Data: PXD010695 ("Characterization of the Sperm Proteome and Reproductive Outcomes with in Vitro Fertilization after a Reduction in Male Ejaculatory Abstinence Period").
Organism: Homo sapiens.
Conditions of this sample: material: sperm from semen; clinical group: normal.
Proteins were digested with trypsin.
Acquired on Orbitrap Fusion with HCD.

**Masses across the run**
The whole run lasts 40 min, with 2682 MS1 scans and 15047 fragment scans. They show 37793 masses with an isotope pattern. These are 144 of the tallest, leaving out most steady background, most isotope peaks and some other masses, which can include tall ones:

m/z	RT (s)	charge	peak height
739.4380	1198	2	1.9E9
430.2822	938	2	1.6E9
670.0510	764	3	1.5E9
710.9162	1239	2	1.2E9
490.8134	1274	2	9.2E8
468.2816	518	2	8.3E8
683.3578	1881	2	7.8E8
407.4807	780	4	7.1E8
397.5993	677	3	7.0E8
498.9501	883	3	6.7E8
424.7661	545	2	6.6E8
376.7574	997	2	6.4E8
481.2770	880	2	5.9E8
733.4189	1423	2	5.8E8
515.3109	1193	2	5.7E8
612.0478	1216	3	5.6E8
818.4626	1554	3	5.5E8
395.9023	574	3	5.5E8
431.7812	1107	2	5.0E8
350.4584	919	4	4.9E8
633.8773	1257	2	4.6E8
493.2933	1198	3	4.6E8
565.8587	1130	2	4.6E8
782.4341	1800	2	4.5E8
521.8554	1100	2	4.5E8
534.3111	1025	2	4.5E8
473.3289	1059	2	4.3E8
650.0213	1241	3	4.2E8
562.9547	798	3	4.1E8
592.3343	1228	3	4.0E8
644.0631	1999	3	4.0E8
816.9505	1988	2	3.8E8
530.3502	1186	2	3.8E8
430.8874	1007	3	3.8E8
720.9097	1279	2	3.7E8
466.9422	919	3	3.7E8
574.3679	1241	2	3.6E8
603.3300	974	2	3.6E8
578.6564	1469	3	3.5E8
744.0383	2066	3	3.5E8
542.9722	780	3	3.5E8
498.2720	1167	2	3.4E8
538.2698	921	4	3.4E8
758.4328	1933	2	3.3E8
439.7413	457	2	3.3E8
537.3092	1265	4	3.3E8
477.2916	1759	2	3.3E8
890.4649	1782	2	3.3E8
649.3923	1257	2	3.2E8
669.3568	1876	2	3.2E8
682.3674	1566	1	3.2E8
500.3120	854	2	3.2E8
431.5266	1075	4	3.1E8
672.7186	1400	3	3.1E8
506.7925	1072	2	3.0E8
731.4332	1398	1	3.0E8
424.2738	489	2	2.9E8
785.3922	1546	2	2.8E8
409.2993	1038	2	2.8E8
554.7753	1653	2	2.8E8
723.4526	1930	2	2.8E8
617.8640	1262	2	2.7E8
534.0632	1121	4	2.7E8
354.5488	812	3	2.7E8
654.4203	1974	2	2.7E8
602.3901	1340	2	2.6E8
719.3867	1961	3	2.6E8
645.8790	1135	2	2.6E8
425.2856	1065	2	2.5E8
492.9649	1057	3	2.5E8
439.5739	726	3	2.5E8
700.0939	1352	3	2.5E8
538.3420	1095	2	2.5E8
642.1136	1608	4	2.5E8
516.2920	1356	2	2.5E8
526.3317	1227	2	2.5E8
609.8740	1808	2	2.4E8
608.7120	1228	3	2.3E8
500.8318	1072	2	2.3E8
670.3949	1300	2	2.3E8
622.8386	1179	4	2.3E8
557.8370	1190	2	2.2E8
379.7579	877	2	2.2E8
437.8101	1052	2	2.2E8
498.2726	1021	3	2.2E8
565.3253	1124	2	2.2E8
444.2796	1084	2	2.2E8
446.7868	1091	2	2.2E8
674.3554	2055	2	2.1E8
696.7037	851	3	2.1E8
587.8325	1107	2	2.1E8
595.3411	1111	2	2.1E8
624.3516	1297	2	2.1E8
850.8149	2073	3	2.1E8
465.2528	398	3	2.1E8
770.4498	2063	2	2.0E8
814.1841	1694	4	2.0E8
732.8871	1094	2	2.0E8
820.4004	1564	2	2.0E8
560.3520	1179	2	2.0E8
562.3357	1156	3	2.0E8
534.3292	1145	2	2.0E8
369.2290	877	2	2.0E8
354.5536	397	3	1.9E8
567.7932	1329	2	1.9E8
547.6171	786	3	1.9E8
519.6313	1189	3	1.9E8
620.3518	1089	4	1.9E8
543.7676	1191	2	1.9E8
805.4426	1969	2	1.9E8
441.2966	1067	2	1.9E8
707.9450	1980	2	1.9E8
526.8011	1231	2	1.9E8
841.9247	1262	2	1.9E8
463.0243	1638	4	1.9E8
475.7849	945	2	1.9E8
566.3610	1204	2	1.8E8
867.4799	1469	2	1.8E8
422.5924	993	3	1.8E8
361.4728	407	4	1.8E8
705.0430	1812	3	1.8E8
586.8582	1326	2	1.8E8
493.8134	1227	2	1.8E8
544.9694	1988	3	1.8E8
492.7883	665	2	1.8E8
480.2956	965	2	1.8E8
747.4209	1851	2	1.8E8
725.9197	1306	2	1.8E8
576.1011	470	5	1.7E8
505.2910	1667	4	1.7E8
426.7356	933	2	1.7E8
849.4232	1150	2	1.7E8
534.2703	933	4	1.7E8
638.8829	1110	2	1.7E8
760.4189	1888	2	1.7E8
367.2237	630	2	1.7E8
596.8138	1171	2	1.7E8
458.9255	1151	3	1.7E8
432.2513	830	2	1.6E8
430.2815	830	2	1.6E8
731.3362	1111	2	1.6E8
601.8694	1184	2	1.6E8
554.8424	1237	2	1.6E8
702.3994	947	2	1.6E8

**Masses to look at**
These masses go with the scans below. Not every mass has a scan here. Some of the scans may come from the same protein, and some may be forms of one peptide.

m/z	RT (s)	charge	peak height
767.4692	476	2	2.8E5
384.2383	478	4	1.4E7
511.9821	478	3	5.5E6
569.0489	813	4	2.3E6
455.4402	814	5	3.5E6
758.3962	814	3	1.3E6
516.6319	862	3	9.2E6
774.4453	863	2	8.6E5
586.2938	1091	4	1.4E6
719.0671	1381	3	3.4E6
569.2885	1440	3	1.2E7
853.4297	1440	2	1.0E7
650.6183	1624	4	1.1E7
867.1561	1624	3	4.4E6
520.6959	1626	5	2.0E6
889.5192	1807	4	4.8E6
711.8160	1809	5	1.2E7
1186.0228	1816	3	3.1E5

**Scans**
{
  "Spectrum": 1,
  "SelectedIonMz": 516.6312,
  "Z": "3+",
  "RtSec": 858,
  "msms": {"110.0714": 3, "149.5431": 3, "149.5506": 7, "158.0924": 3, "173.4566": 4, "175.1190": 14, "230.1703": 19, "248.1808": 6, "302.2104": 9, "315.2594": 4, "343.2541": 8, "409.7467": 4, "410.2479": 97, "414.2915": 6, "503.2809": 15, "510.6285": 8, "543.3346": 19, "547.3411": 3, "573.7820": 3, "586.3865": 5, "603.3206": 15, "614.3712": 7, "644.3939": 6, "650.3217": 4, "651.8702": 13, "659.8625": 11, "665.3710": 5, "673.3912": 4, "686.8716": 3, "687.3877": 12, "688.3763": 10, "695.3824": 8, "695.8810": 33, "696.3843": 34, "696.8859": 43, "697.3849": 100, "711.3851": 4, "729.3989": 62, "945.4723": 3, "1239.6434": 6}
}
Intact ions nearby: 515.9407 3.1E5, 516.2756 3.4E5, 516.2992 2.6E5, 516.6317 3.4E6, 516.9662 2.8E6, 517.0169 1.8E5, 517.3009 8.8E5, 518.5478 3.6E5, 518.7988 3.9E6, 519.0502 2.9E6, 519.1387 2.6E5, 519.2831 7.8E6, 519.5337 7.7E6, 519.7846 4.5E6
Best match: (tmt)-LAEADSEK(tmt)AR, probability 99%
Marked peaks: 175.12 = y1; 302.21 = y3^2; 410.25 = y5^2; 503.28 = y7^2; 603.32 = y9^2; 343.25 = b1; 414.29 = b2; 543.33 = b3; 614.37 = b4; 729.40 = b5; 945.47 = b7; 651.87 = b8^2; 687.39 = b9^2; 158.09 = y1-NH3; 586.39 = y3-NH3; 711.39 = b5-H2O; 315.26 = a1; 510.63 = p-H2O^3; 230.17 = whole tag

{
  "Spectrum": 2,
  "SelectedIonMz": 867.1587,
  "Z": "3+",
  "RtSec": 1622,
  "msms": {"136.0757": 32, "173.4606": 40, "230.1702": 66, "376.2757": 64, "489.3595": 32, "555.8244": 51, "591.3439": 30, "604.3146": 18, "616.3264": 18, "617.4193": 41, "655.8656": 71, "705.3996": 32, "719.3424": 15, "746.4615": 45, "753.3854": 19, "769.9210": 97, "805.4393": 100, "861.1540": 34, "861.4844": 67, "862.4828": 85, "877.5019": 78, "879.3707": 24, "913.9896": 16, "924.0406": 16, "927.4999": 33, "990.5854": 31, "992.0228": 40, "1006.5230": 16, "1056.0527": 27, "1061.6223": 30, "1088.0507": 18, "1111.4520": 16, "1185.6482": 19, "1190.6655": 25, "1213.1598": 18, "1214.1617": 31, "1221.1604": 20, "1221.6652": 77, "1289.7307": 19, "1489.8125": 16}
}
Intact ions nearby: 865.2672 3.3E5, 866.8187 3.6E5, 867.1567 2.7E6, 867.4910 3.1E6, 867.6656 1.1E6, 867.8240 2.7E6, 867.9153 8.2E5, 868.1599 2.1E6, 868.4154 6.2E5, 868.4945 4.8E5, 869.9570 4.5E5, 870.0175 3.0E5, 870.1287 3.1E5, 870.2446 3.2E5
Best match: (tmt)-SGNQHK(tmt)AEVEAIMEQLK(tmt), probability 99%
Marked peaks: 376.28 = y1; 489.36 = y2; 617.42 = y3; 746.46 = y4; 877.50 = y5; 990.59 = y6; 1061.62 = y7; 1190.67 = y8; 1289.73 = y9; 1489.81 = y11; 924.04 = y12^2; 616.33 = b4; 753.39 = b5; 555.82 = b6^2; 591.34 = b7^2; 655.87 = b8^2; 705.40 = b9^2; 769.92 = b10^2; 805.44 = b11^2; 927.50 = b13^2; 992.02 = b14^2; 1056.05 = b15^2; 861.15 = p-H2O^3; 861.48 = p-NH3^3; 230.17 = whole tag

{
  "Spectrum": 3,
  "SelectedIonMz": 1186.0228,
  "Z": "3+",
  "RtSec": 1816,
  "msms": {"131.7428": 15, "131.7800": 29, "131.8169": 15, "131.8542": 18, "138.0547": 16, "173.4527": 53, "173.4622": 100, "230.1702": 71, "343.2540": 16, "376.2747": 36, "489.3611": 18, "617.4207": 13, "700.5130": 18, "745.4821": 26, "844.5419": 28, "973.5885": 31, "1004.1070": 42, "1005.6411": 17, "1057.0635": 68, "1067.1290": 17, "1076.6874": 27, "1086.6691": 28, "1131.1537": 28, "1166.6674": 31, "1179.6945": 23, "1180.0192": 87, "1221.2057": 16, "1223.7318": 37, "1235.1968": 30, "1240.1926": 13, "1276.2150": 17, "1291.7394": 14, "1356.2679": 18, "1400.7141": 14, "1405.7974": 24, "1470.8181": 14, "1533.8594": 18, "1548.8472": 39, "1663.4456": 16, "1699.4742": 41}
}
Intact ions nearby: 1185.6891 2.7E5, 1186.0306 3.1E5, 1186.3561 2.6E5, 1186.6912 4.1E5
Best match: (tmt)-LK(tmt)ASFAPMEDK(tmt)LNQAHLEVQQLK(tmt) selected as M+1, probability 99%
Marked peaks: 376.27 = y1; 489.36 = y2; 617.42 = y3; 745.48 = y4; 844.54 = y5; 973.59 = y6; 1086.67 = y7; 1223.73 = y8; 1004.11 = y13^2; 1240.19 = y17^2; 343.25 = b1; 700.51 = b2; 1005.64 = b5; 1076.69 = b6; 1548.85 = b10; 1067.13 = b13^2; 1131.15 = b14^2; 1166.67 = b15^2; 1235.20 = b16^2; 1291.74 = b17^2; 1356.27 = b18^2; 1405.80 = b19^2; 1533.86 = b21^2; 1179.69 = p-H2O^3; 1180.02 = p-NH3^3; 230.17 = whole tag

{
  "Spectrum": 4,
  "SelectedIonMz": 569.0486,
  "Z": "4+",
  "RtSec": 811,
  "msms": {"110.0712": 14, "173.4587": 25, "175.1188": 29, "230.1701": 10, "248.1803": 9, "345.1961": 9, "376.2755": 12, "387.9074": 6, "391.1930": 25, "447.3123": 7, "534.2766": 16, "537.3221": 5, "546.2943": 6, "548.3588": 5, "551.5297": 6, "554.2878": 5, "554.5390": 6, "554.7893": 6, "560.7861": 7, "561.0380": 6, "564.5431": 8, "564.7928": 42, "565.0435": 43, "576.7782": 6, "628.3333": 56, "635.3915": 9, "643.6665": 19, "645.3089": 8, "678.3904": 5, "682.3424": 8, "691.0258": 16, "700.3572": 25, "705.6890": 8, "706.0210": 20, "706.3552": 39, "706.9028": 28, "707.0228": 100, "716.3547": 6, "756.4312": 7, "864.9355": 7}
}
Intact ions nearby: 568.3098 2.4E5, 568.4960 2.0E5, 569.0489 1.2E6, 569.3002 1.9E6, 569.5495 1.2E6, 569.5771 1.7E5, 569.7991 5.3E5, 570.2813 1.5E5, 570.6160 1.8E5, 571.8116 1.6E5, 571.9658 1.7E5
Best match: (tmt)-DLLREQHC(cam)K(tmt)EDSER, probability 90%
Marked peaks: 175.12 = y1; 391.19 = y3; 576.78 = y7^2; 645.31 = y8^2; 643.67 = y13^3; 345.20 = b1; 628.33 = b11^3; 700.36 = b13^3; 564.54 = p-H2O^4; 564.79 = p-NH3^4; 110.07 = Imm-H; 230.17 = whole tag; 565.04 = p-NH3^4 iso1

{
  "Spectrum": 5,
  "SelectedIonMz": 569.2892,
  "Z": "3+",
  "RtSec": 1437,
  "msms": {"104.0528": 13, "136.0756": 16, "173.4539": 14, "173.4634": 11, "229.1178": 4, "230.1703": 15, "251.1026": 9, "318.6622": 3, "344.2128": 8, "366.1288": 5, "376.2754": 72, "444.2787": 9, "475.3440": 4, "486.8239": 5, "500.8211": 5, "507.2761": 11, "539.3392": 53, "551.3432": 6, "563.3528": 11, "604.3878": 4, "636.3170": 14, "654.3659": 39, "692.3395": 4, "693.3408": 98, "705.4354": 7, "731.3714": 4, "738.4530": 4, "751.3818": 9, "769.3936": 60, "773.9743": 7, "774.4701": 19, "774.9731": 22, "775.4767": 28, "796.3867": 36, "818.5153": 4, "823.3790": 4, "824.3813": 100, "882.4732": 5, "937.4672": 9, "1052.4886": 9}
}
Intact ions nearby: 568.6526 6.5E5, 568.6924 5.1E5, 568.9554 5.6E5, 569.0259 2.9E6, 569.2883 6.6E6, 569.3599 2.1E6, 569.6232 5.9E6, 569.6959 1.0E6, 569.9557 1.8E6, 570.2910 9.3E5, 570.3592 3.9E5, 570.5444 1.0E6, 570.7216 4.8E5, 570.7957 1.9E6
Best match: (tmt)-NYEGMIDN(deam)YK(tmt), probability 99%
Marked peaks: 376.28 = y1; 539.34 = y2; 654.37 = y3; 769.39 = y4; 882.47 = y5; 344.21 = b1; 507.28 = b2; 636.32 = b3; 693.34 = b4; 824.38 = b5; 937.47 = b6; 1052.49 = b7; 751.38 = y4-H2O; 796.39 = a5; 229.12 = int. ID; 104.05 = Imm-M; 136.08 = Imm-Y; 230.17 = whole tag

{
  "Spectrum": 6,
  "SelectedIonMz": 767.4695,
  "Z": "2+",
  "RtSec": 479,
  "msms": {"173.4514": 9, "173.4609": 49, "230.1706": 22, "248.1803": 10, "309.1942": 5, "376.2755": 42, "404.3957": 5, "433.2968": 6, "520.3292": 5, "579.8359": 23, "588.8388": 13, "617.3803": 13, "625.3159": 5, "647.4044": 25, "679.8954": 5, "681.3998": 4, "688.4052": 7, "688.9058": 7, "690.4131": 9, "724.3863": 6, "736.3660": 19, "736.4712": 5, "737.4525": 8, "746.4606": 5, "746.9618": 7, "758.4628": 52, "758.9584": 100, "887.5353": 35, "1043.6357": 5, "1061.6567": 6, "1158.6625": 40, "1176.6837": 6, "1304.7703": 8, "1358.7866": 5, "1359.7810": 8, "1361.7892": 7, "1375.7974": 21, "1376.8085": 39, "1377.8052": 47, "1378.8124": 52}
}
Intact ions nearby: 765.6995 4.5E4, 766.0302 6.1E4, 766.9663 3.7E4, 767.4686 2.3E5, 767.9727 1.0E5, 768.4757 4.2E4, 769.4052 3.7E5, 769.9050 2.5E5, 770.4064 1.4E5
Best match: (tmt)-QK(tmt)GDRDK(tmt), probability 55%
Marked peaks: 376.28 = y1; 647.40 = y3; 887.54 = b4; 1043.64 = b5; 1158.66 = b6; 579.84 = b6^2; 758.46 = p-H2O^2; 758.96 = p-NH3^2; 230.17 = whole tag

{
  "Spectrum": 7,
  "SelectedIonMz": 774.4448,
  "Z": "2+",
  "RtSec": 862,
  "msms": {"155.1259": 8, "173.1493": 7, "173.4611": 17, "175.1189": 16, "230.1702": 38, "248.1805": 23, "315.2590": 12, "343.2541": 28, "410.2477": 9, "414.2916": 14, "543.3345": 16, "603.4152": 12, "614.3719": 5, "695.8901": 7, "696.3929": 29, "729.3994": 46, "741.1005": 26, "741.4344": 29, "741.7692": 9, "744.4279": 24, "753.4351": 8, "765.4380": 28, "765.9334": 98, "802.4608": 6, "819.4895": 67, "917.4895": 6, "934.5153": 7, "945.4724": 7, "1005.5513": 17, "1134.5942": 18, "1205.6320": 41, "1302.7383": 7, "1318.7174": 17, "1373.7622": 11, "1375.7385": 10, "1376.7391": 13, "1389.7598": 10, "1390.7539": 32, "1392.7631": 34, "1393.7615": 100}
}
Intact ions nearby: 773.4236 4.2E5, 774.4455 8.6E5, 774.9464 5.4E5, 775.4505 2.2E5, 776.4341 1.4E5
Same neutral mass as scan 1, at another charge and at about the same time. The peaks in common include that scan's b1, b2, b3, b4, b5, b7, y1 and y5^2.
Best match: (tmt)-LAEADSEK(tmt)AR, probability 99%
Marked peaks: 175.12 = y1; 603.42 = y3; 819.49 = y5; 410.25 = y5^2; 934.52 = y6; 1005.55 = y7; 1134.59 = y8; 1205.63 = y9; 343.25 = b1; 414.29 = b2; 543.33 = b3; 614.37 = b4; 729.40 = b5; 945.47 = b7; 1302.74 = b8; 1373.76 = b9; 802.46 = y5-NH3; 917.49 = y6-NH3; 315.26 = a1; 765.44 = p-H2O^2; 765.93 = p-NH3^2; 230.17 = whole tag

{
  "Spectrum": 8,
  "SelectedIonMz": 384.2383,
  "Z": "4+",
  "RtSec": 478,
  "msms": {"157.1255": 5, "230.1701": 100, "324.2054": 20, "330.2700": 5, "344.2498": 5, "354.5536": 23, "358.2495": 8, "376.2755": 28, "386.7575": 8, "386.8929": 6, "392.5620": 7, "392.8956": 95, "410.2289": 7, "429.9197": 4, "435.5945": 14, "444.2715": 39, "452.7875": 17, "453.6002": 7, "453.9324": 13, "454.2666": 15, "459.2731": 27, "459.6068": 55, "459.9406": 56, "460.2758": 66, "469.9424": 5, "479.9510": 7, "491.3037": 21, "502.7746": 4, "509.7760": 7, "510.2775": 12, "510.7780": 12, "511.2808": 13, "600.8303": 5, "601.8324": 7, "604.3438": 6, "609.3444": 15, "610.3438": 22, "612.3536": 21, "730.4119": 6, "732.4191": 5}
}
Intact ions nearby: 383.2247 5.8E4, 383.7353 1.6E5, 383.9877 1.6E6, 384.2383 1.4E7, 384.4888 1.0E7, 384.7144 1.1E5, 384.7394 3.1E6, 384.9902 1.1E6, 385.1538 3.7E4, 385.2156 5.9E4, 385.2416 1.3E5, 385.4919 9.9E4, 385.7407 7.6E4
Best match: (tmt)-QK(tmt)GDRDK(tmt), probability 99%
Marked peaks: 376.28 = y1; 491.30 = y2; 324.21 = y3^2; 410.23 = y5^2; 358.25 = b2^2; 386.76 = b3^2; 444.27 = b4^2; 386.89 = b6^3; 230.17 = whole tag

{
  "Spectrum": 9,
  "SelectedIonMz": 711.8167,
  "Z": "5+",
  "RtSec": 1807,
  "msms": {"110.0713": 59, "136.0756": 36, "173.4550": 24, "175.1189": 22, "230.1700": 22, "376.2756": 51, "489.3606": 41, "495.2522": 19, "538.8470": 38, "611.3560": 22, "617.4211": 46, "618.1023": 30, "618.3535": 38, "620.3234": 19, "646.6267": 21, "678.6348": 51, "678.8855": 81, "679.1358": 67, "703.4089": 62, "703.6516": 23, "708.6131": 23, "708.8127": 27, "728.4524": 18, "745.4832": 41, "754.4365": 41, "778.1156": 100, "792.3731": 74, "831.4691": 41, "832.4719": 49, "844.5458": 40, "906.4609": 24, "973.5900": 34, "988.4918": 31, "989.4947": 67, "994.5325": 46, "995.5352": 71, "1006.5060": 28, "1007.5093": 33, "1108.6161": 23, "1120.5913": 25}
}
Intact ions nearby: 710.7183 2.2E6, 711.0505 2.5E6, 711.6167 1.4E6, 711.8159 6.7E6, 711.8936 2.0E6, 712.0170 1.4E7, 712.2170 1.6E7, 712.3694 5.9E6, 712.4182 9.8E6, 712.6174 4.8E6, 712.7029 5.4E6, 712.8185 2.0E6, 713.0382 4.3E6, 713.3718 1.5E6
Best match: (tmt)-LK(tmt)ASFAPMEDK(tmt)LNQAHLEVQQLK(tmt), probability 90%
Marked peaks: 376.28 = y1; 489.36 = y2; 617.42 = y3; 745.48 = y4; 844.55 = y5; 973.59 = y6; 538.85 = b6^2; 754.44 = b14^3; 778.12 = b15^3; 728.45 = y4-NH3; 703.41 = y10-NH3^2; 110.07 = Imm-H; 230.17 = whole tag

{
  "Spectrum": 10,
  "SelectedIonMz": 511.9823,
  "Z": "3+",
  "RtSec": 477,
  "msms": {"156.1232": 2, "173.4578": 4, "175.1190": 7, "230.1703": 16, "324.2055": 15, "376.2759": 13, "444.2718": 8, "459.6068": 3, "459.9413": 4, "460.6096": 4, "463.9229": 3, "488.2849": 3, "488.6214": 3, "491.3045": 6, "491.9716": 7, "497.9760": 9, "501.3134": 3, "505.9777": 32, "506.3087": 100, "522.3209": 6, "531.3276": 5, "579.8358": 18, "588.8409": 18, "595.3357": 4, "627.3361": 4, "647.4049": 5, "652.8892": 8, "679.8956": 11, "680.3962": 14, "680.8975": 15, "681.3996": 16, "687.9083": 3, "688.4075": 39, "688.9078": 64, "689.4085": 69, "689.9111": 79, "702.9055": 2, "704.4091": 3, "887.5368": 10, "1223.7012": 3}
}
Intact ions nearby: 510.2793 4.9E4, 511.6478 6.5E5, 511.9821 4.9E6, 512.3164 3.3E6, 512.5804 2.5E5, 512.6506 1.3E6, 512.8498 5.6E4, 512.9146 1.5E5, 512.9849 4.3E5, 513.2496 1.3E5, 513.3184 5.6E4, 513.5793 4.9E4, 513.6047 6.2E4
Same neutral mass as scan 8, at another charge and at about the same time. Recurring here: that scan's b4^2, y1, y2 and y3^2.
Best match: (tmt)-QK(tmt)GDRDK(tmt), probability 85%
Marked peaks: 376.28 = y1; 491.30 = y2; 647.40 = y3; 324.21 = y3^2; 887.54 = b4; 444.27 = b4^2; 522.32 = b5^2; 579.84 = b6^2; 505.98 = p-H2O^3; 506.31 = p-NH3^3; 230.17 = whole tag

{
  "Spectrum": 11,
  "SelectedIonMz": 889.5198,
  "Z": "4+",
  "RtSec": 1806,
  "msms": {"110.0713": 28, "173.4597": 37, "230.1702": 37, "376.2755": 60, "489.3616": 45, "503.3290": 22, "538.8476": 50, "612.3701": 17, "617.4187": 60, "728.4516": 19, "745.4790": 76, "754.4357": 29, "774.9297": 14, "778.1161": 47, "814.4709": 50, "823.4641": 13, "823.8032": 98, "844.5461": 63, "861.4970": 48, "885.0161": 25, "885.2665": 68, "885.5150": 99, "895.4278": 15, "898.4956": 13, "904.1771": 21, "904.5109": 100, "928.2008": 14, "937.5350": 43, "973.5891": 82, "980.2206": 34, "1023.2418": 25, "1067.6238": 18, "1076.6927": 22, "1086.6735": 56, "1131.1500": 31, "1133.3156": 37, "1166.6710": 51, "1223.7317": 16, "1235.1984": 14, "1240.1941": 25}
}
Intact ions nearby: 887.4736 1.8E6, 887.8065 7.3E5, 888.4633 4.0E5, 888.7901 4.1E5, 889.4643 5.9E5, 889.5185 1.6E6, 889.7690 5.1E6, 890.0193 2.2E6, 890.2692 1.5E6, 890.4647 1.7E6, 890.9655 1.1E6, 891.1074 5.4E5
The same neutral mass as scan 9, in a different charge state and at about the same time. The peaks in common include scan 9's b14^3, b15^3, y1, y2, y3, y4, y5 and y6.
Best match: (tmt)-LK(tmt)ASFAPMEDK(tmt)LNQAHLEVQQLK(tmt), probability 99%
Marked peaks: 376.28 = y1; 489.36 = y2; 617.42 = y3; 745.48 = y4; 844.55 = y5; 973.59 = y6; 1086.67 = y7; 1223.73 = y8; 612.37 = y8^2; 1240.19 = y17^2; 503.33 = b5^2; 1076.69 = b6; 538.85 = b6^2; 774.93 = b10^2; 1131.15 = b14^2; 754.44 = b14^3; 1166.67 = b15^2; 778.12 = b15^3; 1235.20 = b16^2; 823.80 = b16^3; 861.50 = b17^3; 904.51 = b18^3; 937.54 = b19^3; 980.22 = b20^3; 728.45 = y4-NH3; 885.02 = p-H2O^4; 885.27 = p-NH3^4; 110.07 = Imm-H; 230.17 = whole tag; 885.52 = p-NH3^4 iso1

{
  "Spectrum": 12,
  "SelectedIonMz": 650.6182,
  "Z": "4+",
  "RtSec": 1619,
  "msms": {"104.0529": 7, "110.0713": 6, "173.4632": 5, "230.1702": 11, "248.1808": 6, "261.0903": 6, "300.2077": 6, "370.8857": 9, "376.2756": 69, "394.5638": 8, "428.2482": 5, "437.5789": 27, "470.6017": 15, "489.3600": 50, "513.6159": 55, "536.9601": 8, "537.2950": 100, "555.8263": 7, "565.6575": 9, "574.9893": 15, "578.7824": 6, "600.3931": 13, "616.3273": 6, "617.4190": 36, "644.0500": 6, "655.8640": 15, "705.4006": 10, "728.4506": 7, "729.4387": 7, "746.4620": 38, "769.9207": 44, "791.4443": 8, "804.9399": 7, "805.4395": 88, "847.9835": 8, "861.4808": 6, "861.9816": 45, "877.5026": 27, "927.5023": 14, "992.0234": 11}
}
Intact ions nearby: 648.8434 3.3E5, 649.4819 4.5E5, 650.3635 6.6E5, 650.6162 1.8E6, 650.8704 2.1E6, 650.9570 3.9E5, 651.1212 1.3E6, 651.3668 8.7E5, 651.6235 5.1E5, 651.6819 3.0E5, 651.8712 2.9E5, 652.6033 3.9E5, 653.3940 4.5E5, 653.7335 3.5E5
The same neutral mass as scan 2, at another charge and at about the same time. Shared peaks include that scan's b11^2, b13^2, b14^2, y1, y2, y3, y4 and y5.
Best match: (tmt)-SGNQHK(tmt)AEVEAIMEQLK(tmt), probability 99%
Marked peaks: 376.28 = y1; 489.36 = y2; 617.42 = y3; 746.46 = y4; 877.50 = y5; 616.33 = b4; 555.83 = b6^2; 370.89 = b6^3; 394.56 = b7^3; 655.86 = b8^2; 437.58 = b8^3; 705.40 = b9^2; 470.60 = b9^3; 769.92 = b10^2; 513.62 = b10^3; 805.44 = b11^2; 537.30 = b11^3; 861.98 = b12^2; 574.99 = b12^3; 927.50 = b13^2; 992.02 = b14^2; 600.39 = y3-NH3; 728.45 = y4-H2O; 729.44 = y4-NH3; 261.09 = int. ME; 104.05 = Imm-M; 110.07 = Imm-H; 230.17 = whole tag

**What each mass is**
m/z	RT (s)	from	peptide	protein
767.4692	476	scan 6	(tmt)-QK(tmt)GDRDK(tmt) (uncertain)	ODF2, if the peptide is right
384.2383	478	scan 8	(tmt)-QK(tmt)GDRDK(tmt)	ODF2
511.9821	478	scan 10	(tmt)-QK(tmt)GDRDK(tmt)	ODF2
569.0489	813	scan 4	(tmt)-DLLREQHC(cam)K(tmt)EDSER	ODF2
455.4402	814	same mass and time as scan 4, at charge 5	(tmt)-DLLREQHC(cam)K(tmt)EDSER	ODF2
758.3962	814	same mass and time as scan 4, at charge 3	(tmt)-DLLREQHC(cam)K(tmt)EDSER	ODF2
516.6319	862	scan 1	(tmt)-LAEADSEK(tmt)AR	ODF2
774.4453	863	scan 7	(tmt)-LAEADSEK(tmt)AR	ODF2
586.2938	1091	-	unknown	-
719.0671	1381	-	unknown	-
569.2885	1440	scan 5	(tmt)-NYEGMIDN(deam)YK(tmt)	ODF2
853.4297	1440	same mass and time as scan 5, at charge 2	(tmt)-NYEGMIDN(deam)YK(tmt)	ODF2
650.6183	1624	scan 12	(tmt)-SGNQHK(tmt)AEVEAIMEQLK(tmt)	ODF2
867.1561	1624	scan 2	(tmt)-SGNQHK(tmt)AEVEAIMEQLK(tmt)	ODF2
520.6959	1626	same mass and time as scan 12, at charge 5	(tmt)-SGNQHK(tmt)AEVEAIMEQLK(tmt)	ODF2
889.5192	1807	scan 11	(tmt)-LK(tmt)ASFAPMEDK(tmt)LNQAHLEVQQLK(tmt)	ODF2
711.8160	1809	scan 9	(tmt)-LK(tmt)ASFAPMEDK(tmt)LNQAHLEVQQLK(tmt)	ODF2
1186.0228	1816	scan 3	(tmt)-LK(tmt)ASFAPMEDK(tmt)LNQAHLEVQQLK(tmt) selected as M+1	ODF2

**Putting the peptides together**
- Scans 1, 2, 3, 4, 5, 7, 8, 9, 10, 11 and 12: 6 peptides of Outer dense fiber protein 2 (ODF2, Q5BJF6). These scans cover residues 272-285, 297-306, 373-389, 393-399, 511-533 and 538-547 of its 829 residues. Scan 6 may belong here too.